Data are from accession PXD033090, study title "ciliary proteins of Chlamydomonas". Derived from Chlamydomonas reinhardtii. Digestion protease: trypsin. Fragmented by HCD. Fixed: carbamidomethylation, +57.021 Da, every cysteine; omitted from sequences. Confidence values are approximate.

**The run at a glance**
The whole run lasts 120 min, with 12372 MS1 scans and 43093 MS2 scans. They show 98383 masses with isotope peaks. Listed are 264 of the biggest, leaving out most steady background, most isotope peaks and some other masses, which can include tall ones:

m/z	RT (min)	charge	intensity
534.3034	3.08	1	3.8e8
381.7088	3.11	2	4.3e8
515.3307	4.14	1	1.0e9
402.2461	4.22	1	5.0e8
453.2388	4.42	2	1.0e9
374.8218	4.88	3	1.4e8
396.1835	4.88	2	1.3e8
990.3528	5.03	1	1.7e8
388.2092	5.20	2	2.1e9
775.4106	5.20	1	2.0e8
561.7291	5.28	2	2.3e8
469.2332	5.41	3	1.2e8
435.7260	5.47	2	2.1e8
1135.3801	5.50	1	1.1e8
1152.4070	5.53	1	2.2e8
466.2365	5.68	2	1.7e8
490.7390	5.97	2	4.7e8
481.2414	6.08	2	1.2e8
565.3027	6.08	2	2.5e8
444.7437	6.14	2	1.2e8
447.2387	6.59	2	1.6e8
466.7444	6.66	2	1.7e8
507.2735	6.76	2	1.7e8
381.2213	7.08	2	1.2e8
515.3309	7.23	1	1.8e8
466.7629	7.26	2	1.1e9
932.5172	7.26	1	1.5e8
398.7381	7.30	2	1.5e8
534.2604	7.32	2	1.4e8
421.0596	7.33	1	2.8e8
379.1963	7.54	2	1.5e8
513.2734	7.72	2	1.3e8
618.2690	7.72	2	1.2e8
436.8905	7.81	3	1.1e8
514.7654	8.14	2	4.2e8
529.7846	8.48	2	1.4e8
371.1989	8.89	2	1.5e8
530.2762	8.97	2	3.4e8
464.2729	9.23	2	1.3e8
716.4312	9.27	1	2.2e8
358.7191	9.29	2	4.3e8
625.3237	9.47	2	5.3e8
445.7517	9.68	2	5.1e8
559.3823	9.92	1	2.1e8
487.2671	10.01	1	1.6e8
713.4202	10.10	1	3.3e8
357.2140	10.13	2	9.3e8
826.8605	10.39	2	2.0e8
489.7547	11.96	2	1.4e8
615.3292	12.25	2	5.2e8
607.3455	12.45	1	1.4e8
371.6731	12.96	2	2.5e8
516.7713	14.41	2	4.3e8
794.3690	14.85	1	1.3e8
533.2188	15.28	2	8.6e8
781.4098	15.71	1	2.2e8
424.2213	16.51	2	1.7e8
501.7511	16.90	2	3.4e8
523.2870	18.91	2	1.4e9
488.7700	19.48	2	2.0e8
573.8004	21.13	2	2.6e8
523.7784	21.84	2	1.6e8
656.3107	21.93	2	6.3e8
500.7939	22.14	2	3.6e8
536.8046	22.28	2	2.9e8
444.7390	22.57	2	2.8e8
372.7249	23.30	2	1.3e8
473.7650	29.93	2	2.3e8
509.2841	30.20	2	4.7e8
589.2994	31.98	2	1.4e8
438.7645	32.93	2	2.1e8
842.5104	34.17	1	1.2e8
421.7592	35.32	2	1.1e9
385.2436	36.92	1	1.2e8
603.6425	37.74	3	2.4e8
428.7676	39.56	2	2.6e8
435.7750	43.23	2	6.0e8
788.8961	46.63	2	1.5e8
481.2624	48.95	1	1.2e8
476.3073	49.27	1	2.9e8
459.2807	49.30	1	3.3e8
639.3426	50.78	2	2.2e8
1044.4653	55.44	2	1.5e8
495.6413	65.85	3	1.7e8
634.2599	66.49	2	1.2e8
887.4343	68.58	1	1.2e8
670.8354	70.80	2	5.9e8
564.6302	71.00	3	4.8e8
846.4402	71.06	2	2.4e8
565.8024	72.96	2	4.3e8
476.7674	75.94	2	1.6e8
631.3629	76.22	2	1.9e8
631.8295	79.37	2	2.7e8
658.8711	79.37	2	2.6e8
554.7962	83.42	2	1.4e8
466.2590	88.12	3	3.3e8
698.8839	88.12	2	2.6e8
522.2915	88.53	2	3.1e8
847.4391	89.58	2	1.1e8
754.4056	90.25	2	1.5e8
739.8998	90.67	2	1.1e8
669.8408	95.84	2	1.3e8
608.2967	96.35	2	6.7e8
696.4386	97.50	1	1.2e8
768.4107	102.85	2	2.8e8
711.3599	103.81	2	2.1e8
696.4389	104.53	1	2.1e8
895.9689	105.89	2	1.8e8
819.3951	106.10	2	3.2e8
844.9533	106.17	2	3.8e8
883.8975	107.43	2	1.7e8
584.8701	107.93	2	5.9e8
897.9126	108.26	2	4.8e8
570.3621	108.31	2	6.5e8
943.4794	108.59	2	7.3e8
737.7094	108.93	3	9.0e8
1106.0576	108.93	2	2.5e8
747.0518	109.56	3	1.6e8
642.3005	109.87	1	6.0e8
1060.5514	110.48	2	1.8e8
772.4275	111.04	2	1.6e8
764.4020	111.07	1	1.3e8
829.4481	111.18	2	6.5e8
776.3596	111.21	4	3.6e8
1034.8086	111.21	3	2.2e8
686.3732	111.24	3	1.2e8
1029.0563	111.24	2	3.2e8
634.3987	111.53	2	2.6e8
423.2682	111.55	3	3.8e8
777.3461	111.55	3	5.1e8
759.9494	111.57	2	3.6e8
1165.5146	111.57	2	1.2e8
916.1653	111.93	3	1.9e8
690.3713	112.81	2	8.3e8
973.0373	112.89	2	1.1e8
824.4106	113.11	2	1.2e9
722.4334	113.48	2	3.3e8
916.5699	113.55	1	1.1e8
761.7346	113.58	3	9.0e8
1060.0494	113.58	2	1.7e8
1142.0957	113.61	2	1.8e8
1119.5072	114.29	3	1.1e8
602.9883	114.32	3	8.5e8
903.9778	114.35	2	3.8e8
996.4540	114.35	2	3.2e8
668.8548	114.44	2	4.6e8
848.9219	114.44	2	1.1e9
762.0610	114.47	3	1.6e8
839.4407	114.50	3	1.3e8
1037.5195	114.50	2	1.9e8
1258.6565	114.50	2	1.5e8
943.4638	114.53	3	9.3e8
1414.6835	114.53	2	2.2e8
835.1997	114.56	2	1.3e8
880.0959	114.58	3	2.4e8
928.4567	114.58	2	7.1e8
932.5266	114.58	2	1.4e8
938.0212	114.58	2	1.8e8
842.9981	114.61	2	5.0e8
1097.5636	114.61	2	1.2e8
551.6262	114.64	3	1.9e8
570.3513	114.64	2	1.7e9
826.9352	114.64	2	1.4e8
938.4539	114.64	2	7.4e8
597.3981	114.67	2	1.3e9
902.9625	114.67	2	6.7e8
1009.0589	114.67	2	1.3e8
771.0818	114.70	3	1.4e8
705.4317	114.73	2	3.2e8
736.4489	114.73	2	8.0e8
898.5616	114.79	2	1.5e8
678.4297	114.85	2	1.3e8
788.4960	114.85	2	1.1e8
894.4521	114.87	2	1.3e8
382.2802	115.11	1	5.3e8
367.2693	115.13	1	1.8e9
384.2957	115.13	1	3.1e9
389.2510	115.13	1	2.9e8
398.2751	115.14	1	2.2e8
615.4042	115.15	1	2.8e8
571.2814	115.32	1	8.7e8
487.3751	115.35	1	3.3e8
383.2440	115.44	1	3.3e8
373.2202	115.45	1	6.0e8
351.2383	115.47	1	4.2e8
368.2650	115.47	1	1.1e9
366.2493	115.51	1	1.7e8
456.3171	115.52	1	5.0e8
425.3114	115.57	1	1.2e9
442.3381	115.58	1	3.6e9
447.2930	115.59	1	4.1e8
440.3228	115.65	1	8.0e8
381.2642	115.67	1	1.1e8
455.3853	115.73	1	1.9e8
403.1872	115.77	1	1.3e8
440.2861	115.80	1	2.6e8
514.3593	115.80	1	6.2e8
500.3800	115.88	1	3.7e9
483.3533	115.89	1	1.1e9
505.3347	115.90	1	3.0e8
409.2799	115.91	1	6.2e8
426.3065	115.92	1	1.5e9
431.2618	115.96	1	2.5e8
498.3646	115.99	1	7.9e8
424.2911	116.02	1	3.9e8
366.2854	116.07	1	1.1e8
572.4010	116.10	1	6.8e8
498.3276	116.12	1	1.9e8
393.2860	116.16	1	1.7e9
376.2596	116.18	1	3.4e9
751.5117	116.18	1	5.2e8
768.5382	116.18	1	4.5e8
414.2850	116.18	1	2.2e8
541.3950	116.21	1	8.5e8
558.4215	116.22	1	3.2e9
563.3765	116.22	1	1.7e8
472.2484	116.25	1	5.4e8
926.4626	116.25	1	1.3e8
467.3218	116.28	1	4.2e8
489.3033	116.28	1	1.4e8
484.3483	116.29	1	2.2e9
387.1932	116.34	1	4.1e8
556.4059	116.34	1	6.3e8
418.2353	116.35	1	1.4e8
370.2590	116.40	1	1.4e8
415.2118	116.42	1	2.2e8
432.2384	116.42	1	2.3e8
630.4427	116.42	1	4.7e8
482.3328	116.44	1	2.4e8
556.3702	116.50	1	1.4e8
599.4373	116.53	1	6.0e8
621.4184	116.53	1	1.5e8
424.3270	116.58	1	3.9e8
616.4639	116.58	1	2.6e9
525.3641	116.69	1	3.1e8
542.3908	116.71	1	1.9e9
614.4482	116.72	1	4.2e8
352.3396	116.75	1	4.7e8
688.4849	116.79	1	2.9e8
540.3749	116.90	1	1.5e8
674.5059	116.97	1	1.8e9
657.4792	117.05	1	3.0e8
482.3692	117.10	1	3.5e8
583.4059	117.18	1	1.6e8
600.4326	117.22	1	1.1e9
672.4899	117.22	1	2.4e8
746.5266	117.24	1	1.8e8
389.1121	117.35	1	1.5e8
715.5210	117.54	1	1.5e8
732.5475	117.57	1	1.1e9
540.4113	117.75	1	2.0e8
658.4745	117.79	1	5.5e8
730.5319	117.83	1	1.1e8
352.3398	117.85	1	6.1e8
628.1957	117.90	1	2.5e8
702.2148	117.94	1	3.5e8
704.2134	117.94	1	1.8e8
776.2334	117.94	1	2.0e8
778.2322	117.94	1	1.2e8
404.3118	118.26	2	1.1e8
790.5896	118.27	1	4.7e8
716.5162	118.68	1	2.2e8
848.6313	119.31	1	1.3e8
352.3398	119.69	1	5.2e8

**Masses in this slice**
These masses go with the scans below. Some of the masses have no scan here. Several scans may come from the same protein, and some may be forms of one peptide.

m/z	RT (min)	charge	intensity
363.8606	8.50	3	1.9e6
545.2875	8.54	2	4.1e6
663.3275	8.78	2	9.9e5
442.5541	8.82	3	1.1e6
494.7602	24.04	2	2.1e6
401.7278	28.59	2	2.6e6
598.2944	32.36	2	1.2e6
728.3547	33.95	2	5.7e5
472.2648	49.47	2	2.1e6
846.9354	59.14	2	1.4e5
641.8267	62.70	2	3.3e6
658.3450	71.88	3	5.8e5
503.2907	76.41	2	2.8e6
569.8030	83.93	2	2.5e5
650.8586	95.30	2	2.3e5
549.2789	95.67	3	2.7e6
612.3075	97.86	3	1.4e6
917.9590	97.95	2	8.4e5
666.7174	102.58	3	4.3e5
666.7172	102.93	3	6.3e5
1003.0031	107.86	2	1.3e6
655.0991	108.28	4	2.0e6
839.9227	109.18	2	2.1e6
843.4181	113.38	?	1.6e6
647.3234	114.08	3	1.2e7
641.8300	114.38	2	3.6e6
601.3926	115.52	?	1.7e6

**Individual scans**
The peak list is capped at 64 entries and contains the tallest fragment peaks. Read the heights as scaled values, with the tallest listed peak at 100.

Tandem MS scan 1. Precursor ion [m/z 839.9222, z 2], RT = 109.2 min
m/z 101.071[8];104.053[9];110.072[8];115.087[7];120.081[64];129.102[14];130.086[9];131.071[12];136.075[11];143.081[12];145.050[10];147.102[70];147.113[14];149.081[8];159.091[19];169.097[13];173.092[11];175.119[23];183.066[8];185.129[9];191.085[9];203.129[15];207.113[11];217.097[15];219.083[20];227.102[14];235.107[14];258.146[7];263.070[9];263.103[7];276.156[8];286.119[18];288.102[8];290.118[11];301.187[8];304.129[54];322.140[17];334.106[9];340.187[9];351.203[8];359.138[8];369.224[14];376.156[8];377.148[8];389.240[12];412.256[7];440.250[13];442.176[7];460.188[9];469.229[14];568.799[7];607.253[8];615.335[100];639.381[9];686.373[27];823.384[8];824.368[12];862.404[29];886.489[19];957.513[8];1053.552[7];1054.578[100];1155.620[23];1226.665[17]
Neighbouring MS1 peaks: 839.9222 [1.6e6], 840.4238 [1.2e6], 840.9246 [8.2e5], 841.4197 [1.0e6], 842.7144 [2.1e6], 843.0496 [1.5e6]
What each peak is:
147.113  y1 +K
276.156  y2 +E
389.240  y3 +I
615.335  y5 +PE
686.373  y6 +A
886.489  y8 +SL
1054.578  y10 +PA
1155.620  y11 +T
1226.665  y12 +A
235.107  b2 +FS
322.140  b3 +S
129.102  y1-H2O
130.086  y1-NH3
258.146  y2-H2O
217.097  b2-H2O
304.129  b3-H2O
607.253  b6-H2O
207.113  a2
169.097  internal-PA
173.092  internal-AT
185.129  internal-LA
227.102  internal-PE
290.118  internal-SMA
340.187  internal-PEI
377.148  internal-SSMA
440.250  internal-PASLA
469.229  internal-PEIE
104.053  imm. M
120.081  imm. F
First choice: FSSMATPASLAPEIEK (99%)

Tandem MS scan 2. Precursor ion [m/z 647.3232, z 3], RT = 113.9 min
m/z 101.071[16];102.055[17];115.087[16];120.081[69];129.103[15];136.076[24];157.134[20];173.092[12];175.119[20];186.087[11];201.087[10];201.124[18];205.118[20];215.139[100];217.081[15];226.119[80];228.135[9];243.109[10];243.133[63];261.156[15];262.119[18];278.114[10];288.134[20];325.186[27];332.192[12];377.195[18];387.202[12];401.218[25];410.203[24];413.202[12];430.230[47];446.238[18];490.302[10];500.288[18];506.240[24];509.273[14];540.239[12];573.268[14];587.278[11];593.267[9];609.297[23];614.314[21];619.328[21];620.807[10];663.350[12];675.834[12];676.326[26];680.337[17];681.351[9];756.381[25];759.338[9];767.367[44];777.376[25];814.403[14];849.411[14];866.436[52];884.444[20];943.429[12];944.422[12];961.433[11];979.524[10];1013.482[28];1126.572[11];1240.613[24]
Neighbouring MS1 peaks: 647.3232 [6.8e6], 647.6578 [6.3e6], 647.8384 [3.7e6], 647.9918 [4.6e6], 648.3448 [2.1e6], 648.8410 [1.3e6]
What each peak is:
175.119  y1 +R
377.195  y3 +AM
506.240  y4 +E
619.328  y5 +L
756.381  y6 +H
884.444  y7 +Q
1013.482  y8 +E
1126.572  y9 +L
1240.613  y10 +N
620.807  y10²⁺
849.411  y14²⁺
243.133  b2 +LE
814.403  b7
866.436  y7-H2O
675.834  y11-H2O²⁺
676.326  y11-NH3²⁺
215.139  a2
101.071  imm. Q
102.055  imm. E
First choice: LETDIQNLEQHLEAMR (99%)
Probable co-eluting peptide: EAAANTAFNAIVSAYNANK, 3+, precursor 647.32. Ions: b2 201.087, y2 261.156, y3 332.192, y4 446.238, y5 609.297, y6 680.337, y7 767.367, b10 961.433, y9 979.524

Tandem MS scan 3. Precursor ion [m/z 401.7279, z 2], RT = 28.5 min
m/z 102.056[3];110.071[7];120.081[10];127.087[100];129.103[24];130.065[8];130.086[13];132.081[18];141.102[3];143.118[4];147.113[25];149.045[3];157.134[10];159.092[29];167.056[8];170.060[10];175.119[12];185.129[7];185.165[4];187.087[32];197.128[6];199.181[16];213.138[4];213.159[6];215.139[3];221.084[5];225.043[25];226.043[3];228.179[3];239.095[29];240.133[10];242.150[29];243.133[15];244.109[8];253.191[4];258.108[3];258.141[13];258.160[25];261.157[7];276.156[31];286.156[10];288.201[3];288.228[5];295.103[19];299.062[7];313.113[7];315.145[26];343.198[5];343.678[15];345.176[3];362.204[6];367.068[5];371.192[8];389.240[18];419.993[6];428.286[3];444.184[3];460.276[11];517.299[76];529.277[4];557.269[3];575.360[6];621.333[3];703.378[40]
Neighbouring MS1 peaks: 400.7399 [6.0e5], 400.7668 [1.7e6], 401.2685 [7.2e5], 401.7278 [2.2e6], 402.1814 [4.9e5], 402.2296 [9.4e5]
What each peak is:
147.113  y1 +K
276.156  y2 +E
389.240  y3 +L
460.276  y4 +A
517.299  y5 +G
703.378  y6 +W
286.156  b2 +VW
129.103  y1-H2O
130.086  y1-NH3
343.678  y6-NH3²⁺
258.160  a2
242.150  internal-GAL
315.145  internal-WGA
371.192  internal-GALE
102.056  imm. E
159.092  imm. W
First choice: VWGALEK (99%)

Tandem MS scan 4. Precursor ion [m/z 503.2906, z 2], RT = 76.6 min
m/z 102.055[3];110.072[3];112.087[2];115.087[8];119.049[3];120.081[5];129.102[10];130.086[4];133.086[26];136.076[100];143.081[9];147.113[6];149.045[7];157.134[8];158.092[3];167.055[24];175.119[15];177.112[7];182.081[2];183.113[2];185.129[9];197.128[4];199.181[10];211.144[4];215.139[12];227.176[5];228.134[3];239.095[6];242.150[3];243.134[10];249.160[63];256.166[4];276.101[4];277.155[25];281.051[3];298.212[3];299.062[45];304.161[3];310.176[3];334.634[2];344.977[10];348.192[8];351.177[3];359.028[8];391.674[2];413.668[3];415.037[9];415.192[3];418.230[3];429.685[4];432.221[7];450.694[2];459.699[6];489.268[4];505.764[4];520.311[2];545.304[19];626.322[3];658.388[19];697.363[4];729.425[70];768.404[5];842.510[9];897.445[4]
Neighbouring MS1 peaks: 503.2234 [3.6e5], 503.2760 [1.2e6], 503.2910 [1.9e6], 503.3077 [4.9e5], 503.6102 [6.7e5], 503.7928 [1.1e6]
What each peak is:
175.119  y1 +R
304.161  y2 +E
432.221  y3 +Q
545.304  y4 +L
658.388  y5 +L
729.425  y6 +A
842.510  y7 +L
277.155  b2 +YL
348.192  b3 +A
158.092  y1-NH3
415.192  y3-NH3
249.160  a2
157.134  internal-LA-CO
185.129  internal-LA
199.181  internal-LL-CO
227.176  internal-LL
242.150  internal-LQ
298.212  internal-LAL
102.055  imm. E
112.087  imm. R-NH3
136.076  imm. Y
First choice: YLALLQER (99%)
Probable co-eluting peptide: AALLELEAAHAAAEK, 3+, precursor 503.28. Ions: b2 143.081, y1 147.113, b3 256.166, y4 418.230, y5 489.268, y6 626.322, y7 697.363, y8 768.404, y9 897.445

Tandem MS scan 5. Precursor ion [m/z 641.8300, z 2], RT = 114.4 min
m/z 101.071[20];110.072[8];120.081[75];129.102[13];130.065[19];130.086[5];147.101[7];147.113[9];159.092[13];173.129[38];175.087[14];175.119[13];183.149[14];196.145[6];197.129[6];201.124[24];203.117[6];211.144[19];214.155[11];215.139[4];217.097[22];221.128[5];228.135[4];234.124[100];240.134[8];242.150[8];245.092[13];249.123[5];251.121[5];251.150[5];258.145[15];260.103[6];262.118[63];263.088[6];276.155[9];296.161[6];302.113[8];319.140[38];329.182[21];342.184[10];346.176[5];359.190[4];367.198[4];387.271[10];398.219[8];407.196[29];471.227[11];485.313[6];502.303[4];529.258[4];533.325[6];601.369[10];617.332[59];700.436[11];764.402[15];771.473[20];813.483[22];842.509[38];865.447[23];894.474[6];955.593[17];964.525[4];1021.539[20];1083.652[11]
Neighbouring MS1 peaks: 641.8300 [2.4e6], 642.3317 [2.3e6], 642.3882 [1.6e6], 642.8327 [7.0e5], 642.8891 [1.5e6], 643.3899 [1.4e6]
What each peak is:
147.113  y1 +K
276.155  y2 +E
407.196  y3 +M
617.332  y5 +PI
764.402  y6 +F
865.447  y7 +T
964.525  y8 +V
1021.539  y9 +G
262.118  b2 +NF
319.140  b3 +G
129.102  y1-H2O
130.086  y1-NH3
258.145  y2-H2O
245.092  b2-NH3
302.113  b3-NH3
234.124  a2
173.129  internal-VT-CO
183.149  internal-PI-CO
201.124  internal-VT
211.144  internal-PI
221.128  internal-TF-CO
249.123  internal-TF
342.184  internal-PIM
346.176  internal-TFP
471.227  internal-PIME
120.081  imm. F
First choice: NFGVTFPIMEK (99%)

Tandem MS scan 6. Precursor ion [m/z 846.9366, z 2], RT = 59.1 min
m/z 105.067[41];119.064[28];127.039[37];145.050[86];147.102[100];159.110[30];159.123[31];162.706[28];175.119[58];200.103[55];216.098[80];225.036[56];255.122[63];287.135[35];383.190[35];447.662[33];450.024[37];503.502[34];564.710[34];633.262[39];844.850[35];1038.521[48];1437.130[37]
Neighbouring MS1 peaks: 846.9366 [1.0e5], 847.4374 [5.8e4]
What each peak is: none
First choice: no reliable match

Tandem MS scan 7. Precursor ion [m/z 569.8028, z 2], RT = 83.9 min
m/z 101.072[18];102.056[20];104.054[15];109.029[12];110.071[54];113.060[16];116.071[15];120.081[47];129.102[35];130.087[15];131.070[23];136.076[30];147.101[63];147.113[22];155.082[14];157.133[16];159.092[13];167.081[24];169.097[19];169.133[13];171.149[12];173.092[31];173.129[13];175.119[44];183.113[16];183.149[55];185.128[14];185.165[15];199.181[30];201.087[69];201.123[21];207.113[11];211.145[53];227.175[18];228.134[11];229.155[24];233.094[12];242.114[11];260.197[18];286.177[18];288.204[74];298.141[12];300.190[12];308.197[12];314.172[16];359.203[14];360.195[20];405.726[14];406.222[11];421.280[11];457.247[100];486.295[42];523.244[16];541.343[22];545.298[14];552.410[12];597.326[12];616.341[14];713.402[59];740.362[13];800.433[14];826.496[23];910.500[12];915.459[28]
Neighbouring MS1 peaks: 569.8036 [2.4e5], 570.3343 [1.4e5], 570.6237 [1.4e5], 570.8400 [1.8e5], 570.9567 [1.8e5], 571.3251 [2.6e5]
What each peak is: none
First choice: no reliable match

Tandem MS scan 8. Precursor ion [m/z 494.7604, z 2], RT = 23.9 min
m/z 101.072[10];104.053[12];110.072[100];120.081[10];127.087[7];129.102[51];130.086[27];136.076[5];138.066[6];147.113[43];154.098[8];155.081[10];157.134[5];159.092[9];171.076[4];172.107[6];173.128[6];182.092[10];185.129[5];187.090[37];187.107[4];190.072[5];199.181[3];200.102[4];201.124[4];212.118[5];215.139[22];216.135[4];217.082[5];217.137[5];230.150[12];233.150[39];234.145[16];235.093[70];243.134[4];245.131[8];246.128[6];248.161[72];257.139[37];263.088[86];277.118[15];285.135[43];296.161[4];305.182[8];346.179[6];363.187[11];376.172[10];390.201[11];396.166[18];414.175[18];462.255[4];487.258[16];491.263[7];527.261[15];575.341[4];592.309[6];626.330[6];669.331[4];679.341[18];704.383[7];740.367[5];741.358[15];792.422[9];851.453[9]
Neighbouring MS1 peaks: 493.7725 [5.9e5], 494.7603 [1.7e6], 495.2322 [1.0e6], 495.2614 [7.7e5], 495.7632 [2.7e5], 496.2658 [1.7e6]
What each peak is:
147.113  y1 +K
248.161  y2 +T
363.187  y3 +D
462.255  y4 +V
575.341  y5 +L
704.383  y6 +E
851.453  y7 +F
285.135  b2 +HF
414.175  b3 +E
527.261  b4 +L
626.330  b5 +V
741.358  b6 +D
129.102  y1-H2O
130.086  y1-NH3
230.150  y2-H2O
396.166  b3-H2O
257.139  a2
215.139  internal-EL-CO
217.082  internal-DT
243.134  internal-EL
277.118  internal-FE
390.201  internal-FEL
110.072  imm. H
120.081  imm. F
First choice: HFELVDTK (99%)

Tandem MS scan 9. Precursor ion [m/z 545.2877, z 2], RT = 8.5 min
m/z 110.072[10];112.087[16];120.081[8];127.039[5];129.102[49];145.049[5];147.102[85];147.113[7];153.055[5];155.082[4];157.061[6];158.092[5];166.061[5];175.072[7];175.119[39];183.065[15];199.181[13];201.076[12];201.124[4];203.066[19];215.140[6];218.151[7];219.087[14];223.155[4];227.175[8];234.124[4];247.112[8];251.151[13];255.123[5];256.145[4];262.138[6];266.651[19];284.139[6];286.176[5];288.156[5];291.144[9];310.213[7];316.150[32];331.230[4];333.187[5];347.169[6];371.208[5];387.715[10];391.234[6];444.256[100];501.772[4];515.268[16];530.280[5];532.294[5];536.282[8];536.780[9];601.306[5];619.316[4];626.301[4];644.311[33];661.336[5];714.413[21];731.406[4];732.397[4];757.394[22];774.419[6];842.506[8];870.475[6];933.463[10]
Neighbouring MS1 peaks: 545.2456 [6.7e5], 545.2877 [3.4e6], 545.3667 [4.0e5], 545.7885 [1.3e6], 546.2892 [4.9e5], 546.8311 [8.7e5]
What each peak is:
175.119  y1 +R
532.294  y4 +SNR
266.651  y4²⁺
661.336  y5 +E
774.419  y6 +L
387.715  y6²⁺
444.256  y7²⁺ +L
501.772  y8²⁺ +D
203.066  b2 +SD
316.150  b3 +L
158.092  y1-NH3
515.268  y4-NH3
644.311  y5-NH3
757.394  y6-NH3
870.475  y7-NH3
175.072  a2
288.156  a3
536.282  precursor-H2O²⁺
199.181  internal-LL-CO
227.175  internal-LL
112.087  imm. R-NH3
536.780  precursor-H2O²⁺+i
First choice: SDLLESNRR (99%)

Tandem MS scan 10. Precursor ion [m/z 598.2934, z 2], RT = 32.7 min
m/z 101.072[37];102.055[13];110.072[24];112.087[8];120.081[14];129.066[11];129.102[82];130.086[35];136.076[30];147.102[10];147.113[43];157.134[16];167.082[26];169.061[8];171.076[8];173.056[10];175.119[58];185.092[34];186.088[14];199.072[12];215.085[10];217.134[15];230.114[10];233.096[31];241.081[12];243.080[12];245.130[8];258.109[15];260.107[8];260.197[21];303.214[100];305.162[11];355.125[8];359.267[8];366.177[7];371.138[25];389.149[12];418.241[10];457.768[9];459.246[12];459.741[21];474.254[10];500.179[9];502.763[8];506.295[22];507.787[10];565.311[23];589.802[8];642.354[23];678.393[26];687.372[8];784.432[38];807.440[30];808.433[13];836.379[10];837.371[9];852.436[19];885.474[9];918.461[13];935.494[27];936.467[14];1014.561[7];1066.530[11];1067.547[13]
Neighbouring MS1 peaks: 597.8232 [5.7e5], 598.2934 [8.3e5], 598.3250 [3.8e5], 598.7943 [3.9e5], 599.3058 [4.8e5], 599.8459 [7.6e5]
What each peak is:
175.119  y1 +R
303.214  y2 +K
418.241  y3 +D
565.311  y4 +F
678.393  y5 +L
807.440  y6 +E
935.494  y7 +Q
1066.530  y8 +M
389.149  b3 +EMQ
918.461  y7-NH3
459.246  y7-H2O²⁺
459.741  y7-NH3²⁺
243.080  b2-H2O
371.138  b3-H2O
500.179  b4-H2O
102.055  a1
233.096  a2
101.072  imm. Q
112.087  imm. R-NH3
120.081  imm. F
First choice: EMQELFDKR (99%)

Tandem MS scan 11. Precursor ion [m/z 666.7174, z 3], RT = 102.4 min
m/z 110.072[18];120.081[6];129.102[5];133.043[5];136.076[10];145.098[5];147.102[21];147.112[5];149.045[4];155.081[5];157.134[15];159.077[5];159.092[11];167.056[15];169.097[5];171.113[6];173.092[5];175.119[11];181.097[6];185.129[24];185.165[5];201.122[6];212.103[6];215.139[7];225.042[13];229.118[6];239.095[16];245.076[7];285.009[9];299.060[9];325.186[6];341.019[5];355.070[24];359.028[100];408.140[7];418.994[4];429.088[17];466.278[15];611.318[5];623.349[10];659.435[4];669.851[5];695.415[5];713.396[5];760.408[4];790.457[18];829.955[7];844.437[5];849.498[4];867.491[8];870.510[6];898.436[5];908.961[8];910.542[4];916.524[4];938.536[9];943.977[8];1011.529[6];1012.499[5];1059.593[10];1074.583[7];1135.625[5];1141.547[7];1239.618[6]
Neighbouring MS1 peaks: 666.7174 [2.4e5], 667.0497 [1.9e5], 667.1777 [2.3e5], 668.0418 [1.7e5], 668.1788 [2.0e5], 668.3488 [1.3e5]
What each peak is:
175.119  y1 +R
466.278  y4 +PPP
790.457  y8
1059.593  y11 +PTA
695.415  b7
867.491  b9 +AT
938.536  b10 +A
849.498  b9-H2O
910.542  a10
First choice: RPSALGLATAPTAPGGLPPPR selected as M+1 (90%)

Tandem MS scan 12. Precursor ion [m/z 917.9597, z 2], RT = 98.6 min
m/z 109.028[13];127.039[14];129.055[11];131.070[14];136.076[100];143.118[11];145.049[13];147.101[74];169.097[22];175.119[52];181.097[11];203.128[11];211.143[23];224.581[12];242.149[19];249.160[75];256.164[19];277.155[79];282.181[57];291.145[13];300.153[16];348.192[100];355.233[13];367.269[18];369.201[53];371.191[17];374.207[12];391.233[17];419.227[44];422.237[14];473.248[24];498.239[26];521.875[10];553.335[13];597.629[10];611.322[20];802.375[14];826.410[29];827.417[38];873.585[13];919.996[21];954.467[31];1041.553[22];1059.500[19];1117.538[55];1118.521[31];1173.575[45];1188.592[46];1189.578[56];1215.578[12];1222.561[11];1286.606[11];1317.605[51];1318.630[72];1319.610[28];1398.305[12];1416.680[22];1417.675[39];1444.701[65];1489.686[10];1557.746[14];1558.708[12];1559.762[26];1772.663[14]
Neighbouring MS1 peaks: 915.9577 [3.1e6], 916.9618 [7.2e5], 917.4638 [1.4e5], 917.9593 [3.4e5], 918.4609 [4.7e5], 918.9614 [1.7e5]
What each peak is:
175.119  y1 +R
369.201  y3 +GH
498.239  y4 +E
611.322  y5 +L
826.410  y7 +SQ
954.467  y8 +Q
1117.538  y9 +Y
1188.592  y10 +A
1317.605  y11 +E
1416.680  y12 +V
277.155  b2 +YL
348.192  b3 +A
419.227  b4 +A
827.417  y15-H2O²⁺
249.160  a2
391.233  a4
242.149  internal-QL
256.164  internal-LAA
300.153  internal-AVE
355.233  internal-LAAV
371.191  internal-QLE
136.076  imm. Y
First choice: YLAAVEAYQSQLEGHR (99%)

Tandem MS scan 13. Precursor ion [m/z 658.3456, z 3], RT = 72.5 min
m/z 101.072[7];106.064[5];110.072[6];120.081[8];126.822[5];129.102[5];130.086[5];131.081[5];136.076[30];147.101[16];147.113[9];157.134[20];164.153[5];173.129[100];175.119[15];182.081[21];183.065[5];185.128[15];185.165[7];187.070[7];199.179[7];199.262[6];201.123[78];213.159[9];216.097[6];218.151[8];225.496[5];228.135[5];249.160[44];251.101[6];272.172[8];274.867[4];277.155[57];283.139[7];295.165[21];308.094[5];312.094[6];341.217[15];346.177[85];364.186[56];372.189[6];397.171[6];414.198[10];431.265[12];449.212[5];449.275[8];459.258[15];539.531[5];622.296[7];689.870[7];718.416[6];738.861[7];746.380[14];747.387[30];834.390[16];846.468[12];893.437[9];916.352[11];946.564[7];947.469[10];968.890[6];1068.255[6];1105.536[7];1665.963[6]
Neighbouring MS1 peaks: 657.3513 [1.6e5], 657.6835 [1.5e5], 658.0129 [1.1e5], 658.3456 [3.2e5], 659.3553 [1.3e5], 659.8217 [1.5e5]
What each peak is: none
First choice: no confident match

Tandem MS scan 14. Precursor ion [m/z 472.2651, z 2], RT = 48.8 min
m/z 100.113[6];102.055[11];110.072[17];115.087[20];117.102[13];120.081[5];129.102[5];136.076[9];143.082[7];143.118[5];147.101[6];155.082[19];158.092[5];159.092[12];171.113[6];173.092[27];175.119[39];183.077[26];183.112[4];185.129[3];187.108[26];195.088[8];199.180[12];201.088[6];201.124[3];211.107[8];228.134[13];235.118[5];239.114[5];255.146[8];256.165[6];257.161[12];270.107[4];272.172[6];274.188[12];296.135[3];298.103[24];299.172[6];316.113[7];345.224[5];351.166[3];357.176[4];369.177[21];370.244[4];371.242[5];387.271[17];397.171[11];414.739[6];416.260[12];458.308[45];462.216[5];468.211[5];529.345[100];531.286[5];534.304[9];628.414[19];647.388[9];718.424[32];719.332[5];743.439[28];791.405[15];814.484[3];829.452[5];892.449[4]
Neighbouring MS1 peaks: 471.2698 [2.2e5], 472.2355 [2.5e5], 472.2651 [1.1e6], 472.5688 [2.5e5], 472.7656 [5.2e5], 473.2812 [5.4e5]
What each peak is:
175.119  y1 +R
274.188  y2 +V
387.271  y3 +L
458.308  y4 +A
529.345  y5 +A
628.414  y6 +V
743.439  y7 +D
814.484  y8 +A
201.088  b2 +EA
316.113  b3 +D
158.092  y1-NH3
257.161  y2-NH3
370.244  y3-NH3
183.077  b2-H2O
298.103  b3-H2O
397.171  b4-H2O
468.211  b5-H2O
102.055  a1
173.092  a2
115.087  internal-AA-CO
143.082  internal-AA
143.118  internal-VA-CO
171.113  internal-VA
185.129  internal-AL
256.165  internal-AAL
357.176  internal-ADVA
First choice: EADVAALVR (99%)

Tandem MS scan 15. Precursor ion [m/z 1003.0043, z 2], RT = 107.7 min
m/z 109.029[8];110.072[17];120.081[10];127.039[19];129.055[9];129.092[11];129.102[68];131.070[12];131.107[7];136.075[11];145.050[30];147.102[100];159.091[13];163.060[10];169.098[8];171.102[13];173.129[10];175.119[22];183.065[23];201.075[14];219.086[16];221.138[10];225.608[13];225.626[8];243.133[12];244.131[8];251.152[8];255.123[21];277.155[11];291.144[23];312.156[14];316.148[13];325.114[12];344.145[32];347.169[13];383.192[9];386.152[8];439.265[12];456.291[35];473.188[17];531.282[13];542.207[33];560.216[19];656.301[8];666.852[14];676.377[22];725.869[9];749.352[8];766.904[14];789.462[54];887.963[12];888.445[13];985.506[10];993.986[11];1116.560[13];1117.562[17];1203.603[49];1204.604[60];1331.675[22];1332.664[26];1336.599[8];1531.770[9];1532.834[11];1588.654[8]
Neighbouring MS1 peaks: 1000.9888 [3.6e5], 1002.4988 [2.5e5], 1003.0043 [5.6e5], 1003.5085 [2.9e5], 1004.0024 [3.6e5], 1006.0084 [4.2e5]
What each peak is: none
First choice: no confident match

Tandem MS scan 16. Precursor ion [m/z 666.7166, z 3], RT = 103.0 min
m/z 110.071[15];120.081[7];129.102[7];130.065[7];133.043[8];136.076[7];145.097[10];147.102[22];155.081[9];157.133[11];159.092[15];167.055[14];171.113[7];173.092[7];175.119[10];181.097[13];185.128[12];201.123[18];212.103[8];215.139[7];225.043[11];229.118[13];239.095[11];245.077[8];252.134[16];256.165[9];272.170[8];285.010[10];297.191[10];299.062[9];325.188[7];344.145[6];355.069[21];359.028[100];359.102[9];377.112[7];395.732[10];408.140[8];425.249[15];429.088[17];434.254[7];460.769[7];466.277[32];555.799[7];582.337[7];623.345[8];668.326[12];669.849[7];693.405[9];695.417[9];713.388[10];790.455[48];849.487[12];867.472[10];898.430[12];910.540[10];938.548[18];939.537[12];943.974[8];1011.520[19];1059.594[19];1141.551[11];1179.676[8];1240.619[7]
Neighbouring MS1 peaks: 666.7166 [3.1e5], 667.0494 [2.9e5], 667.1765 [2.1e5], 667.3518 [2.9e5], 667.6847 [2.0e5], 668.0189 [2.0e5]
What each peak is:
175.119  y1 +R
272.170  y2 +P
466.277  y4 +PP
693.405  y7 +GGL
790.455  y8 +P
395.732  y8²⁺
1059.594  y11 +PTA
582.337  b6
695.417  b7 +L
434.254  b9²⁺ +AT
938.548  b10 +A
849.487  b9-H2O
425.249  b9-H2O²⁺
460.769  b10-H2O²⁺
910.540  a10
212.103  internal-PGG
325.188  internal-PGGL
First choice: RPSALGLATAPTAPGGLPPPR selected as M+1 (90%)

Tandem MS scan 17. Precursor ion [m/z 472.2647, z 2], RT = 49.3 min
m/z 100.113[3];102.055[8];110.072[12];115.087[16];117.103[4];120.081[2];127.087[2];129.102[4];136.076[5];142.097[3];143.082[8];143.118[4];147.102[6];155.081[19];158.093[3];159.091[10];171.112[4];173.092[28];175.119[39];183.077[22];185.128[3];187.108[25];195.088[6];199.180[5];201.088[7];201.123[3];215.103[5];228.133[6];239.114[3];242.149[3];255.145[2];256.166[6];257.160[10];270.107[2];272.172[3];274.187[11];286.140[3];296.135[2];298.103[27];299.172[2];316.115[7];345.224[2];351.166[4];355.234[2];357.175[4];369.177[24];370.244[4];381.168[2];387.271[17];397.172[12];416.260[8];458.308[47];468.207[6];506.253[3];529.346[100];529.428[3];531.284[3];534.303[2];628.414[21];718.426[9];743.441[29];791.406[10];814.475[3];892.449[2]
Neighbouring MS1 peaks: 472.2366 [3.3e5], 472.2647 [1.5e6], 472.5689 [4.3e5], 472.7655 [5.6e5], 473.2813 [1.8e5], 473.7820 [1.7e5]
Same precursor as scan 14. Shared peaks include scan 14's y1, y2, y3, y4, y5, y6, y7 and y8.
What each peak is:
175.119  y1 +R
274.187  y2 +V
387.271  y3 +L
458.308  y4 +A
529.346  y5 +A
628.414  y6 +V
743.441  y7 +D
814.475  y8 +A
201.088  b2 +EA
316.115  b3 +D
158.093  y1-NH3
257.160  y2-NH3
370.244  y3-NH3
183.077  b2-H2O
298.103  b3-H2O
397.172  b4-H2O
468.207  b5-H2O
102.055  a1
173.092  a2
115.087  internal-AA-CO
143.082  internal-AA
143.118  internal-VA-CO
171.112  internal-VA
185.128  internal-AL
187.108  internal-DV-CO
215.103  internal-DV
242.149  internal-VAA
256.166  internal-AAL
286.140  internal-ADV
355.234  internal-VAAL
357.175  internal-ADVA
First choice: EADVAALVR (99%)

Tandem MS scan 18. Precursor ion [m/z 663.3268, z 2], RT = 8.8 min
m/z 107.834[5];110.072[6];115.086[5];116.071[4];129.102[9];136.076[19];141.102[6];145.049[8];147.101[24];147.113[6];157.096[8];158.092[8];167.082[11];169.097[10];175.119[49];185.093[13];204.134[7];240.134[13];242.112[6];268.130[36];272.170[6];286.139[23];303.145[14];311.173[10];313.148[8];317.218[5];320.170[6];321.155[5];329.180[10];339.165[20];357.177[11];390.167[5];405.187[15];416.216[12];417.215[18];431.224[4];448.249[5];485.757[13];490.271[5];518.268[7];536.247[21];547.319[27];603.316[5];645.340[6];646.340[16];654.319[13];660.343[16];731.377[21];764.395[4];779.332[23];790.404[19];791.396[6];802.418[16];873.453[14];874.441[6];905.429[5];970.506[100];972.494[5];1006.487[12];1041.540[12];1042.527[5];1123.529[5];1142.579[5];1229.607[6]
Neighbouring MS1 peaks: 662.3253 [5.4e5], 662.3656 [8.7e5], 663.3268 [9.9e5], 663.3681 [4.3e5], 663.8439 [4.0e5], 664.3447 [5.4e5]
What each peak is:
175.119  y1 +R
448.249  y4 +SSV
547.319  y5 +V
790.404  y7 +QD
905.429  y8 +D
1006.487  y9 +T
320.170  b2 +YR
536.247  b4 +TD
779.332  b6 +QD
390.167  b6²⁺
158.092  y1-NH3
431.224  y4-NH3
303.145  b2-NH3
654.319  precursor-H2O²⁺
136.076  imm. Y
First choice: YRTDQDVSSVR (99%)

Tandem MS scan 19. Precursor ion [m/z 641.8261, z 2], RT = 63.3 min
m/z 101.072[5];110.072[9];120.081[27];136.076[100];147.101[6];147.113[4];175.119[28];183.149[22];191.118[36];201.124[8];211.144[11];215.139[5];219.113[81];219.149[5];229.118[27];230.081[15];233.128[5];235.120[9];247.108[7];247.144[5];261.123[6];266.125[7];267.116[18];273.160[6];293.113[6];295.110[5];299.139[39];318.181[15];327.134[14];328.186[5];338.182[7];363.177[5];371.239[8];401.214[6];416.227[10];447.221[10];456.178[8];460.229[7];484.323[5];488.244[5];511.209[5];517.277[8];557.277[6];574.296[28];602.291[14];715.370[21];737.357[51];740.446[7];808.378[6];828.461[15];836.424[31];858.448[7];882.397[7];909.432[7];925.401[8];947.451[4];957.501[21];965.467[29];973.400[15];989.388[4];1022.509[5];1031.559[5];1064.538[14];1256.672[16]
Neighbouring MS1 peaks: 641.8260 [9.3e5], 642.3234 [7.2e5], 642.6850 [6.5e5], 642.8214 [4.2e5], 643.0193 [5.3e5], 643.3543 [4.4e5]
What each peak is:
175.119  y1 +R
416.227  y4 +GPS
517.277  y5 +T
574.296  y6 +G
737.357  y7 +Y
836.424  y8 +V
965.467  y9 +E
1064.538  y10 +V
219.113  b2 +AF
318.181  b3 +V
447.221  b4 +E
947.451  y9-H2O
191.118  a2
201.124  internal-VE-CO
219.149  internal-FV-CO
229.118  internal-VE
247.144  internal-FV
328.186  internal-VEV
120.081  imm. F
136.076  imm. Y
First choice: AFVEVYGTGPSR (99%)
Probable co-eluting peptide: LPPPHQPQYQQQLPVR, 3+, precursor 642.69. Ions: b2 211.144, y3 371.239, y4 484.323, y6 740.446, y8 1031.559, y10 1256.672

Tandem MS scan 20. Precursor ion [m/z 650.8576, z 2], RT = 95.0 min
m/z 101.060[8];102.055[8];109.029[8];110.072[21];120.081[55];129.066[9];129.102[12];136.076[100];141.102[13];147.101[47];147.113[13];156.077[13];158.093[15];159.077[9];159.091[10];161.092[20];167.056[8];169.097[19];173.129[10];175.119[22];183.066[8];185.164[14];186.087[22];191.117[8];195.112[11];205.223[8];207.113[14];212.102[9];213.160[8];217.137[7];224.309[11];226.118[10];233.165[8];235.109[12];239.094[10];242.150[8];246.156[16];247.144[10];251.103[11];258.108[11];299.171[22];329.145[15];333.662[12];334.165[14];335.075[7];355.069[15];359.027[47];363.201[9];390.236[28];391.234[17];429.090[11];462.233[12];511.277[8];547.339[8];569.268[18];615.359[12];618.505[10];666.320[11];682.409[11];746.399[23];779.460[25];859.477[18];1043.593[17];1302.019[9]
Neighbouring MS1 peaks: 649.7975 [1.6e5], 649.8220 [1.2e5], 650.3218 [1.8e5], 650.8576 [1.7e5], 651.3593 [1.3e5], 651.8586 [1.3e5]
What each peak is:
175.119  y1 +R
615.359  y5
746.399  y6 +M
859.477  y7 +I
1043.593  y9 +AI
258.108  b2 +QE
329.145  b3 +A
158.093  y1-NH3
102.055  imm. E
First choice: QEAIIMALQQR (90%)

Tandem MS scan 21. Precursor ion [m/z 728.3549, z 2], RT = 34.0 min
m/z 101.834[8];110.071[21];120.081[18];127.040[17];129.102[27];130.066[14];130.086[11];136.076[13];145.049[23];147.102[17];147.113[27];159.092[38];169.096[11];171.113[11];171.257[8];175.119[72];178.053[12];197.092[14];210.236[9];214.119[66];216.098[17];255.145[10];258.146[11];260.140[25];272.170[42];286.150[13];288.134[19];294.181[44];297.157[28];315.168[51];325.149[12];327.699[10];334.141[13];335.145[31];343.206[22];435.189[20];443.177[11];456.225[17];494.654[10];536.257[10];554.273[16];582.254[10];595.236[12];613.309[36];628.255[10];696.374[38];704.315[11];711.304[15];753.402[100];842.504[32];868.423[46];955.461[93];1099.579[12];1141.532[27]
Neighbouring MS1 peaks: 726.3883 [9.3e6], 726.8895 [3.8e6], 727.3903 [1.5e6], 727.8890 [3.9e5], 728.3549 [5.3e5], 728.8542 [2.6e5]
What each peak is:
175.119  y1 +R
272.170  y2 +P
343.206  y3 +A
696.374  y7
753.402  y8 +G
868.423  y9 +D
955.461  y10 +S
1141.532  y11 +W
214.119  b2 +VN
315.168  b3 +T
255.145  y2-NH3
197.092  b2-NH3
297.157  b3-H2O
169.096  internal-AP
216.098  internal-NT
260.140  internal-TW-CO
288.134  internal-TW
159.092  imm. W
First choice: VNTWSDGPGAQAPR (99%)

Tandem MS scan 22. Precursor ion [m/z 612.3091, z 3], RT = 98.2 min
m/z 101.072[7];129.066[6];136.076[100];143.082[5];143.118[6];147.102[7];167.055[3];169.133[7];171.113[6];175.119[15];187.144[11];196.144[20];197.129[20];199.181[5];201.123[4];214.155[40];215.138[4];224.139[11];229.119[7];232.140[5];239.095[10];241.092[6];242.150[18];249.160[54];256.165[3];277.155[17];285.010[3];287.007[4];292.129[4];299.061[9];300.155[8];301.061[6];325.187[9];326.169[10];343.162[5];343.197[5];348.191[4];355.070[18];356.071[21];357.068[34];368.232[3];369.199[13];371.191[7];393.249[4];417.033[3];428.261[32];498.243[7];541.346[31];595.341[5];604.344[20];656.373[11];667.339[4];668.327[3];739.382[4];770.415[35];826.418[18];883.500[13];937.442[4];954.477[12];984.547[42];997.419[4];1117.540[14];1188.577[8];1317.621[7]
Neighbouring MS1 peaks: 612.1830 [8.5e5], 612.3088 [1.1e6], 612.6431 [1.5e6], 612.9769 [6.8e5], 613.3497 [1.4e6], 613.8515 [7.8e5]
Same neutral mass as scan 12, in a different charge state and at about the same time. The peaks in common include that scan's y1, y3, y4, y7, y8, y9, y10 and y11.
What each peak is:
175.119  y1 +R
369.199  y3 +GH
498.243  y4 +E
739.382  y6 +QL
826.418  y7 +S
954.477  y8 +Q
1117.540  y9 +Y
1188.577  y10 +A
1317.621  y11 +E
277.155  b2 +YL
348.191  b3 +A
937.442  y8-NH3
249.160  a2
242.150  internal-AAV
256.165  internal-LAA
300.155  internal-AVE
371.191  internal-QLE
101.072  imm. Q
136.076  imm. Y
First choice: YLAAVEAYQSQLEGHR (99%)

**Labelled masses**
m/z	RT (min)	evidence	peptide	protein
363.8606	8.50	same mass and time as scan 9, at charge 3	SDLLESNRR	DRC1
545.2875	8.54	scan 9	SDLLESNRR	DRC1
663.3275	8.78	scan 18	YRTDQDVSSVR	DRC1
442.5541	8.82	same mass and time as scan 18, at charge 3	YRTDQDVSSVR	DRC1
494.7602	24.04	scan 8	HFELVDTK	DRC1
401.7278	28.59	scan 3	VWGALEK	DRC1
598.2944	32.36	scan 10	EMQELFDKR	DRC1
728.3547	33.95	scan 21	VNTWSDGPGAQAPR	Probable ubiquitin carboxyl-terminal hydrolase MINDY-4 (A0A2K3DQ08)
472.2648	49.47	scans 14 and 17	EADVAALVR	DRC1
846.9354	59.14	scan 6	unknown	-
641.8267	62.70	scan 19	AFVEVYGTGPSR	DRC1
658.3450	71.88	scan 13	unknown	-
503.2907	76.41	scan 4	YLALLQER	DRC1
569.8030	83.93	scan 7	unknown	-
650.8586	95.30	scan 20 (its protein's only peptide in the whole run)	QEAIIMALQQR	Uncharacterized protein (A0A2K3DX21) (rests on one peptide)
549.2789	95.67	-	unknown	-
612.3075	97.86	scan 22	YLAAVEAYQSQLEGHR	DRC1
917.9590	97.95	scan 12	YLAAVEAYQSQLEGHR	DRC1
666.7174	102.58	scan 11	RPSALGLATAPTAPGGLPPPR selected as M+1	Probable ubiquitin carboxyl-terminal hydrolase MINDY-4 (A0A2K3DQ08)
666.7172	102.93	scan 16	RPSALGLATAPTAPGGLPPPR selected as M+1	Probable ubiquitin carboxyl-terminal hydrolase MINDY-4 (A0A2K3DQ08)
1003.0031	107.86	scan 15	unknown	-
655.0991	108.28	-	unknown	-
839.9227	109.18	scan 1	FSSMATPASLAPEIEK	GPX5
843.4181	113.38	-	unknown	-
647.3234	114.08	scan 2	LETDIQNLEQHLEAMR	DRC1
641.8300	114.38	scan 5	NFGVTFPIMEK	GPX5
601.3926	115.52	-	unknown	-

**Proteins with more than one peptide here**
- Scans 1 and 5: 2 peptides of Glutathione peroxidase-like peroxiredoxin GPX5 (GPX5, O22448). These scans cover residues 87-97 and 143-158 of its 162 residues.
- Scans 2, 3, 4, 8, 9, 10, 12, 14, 17, 18, 19 and 22: 10 peptides of Dynein regulatory complex protein 1 (DRC1, P0DL09). These scans cover residues 64-74, 210-227, 238-253, 267-282, 365-372, 382-390, 581-592, 639-645 and 650-657 of its 698 residues.
- Scans 11, 16 and 21: 2 peptides of Probable ubiquitin carboxyl-terminal hydrolase MINDY-4 (CHLRE_06g286600v5, A0A2K3DQ08). These scans cover residues 89-102 and 131-151 of its 667 residues.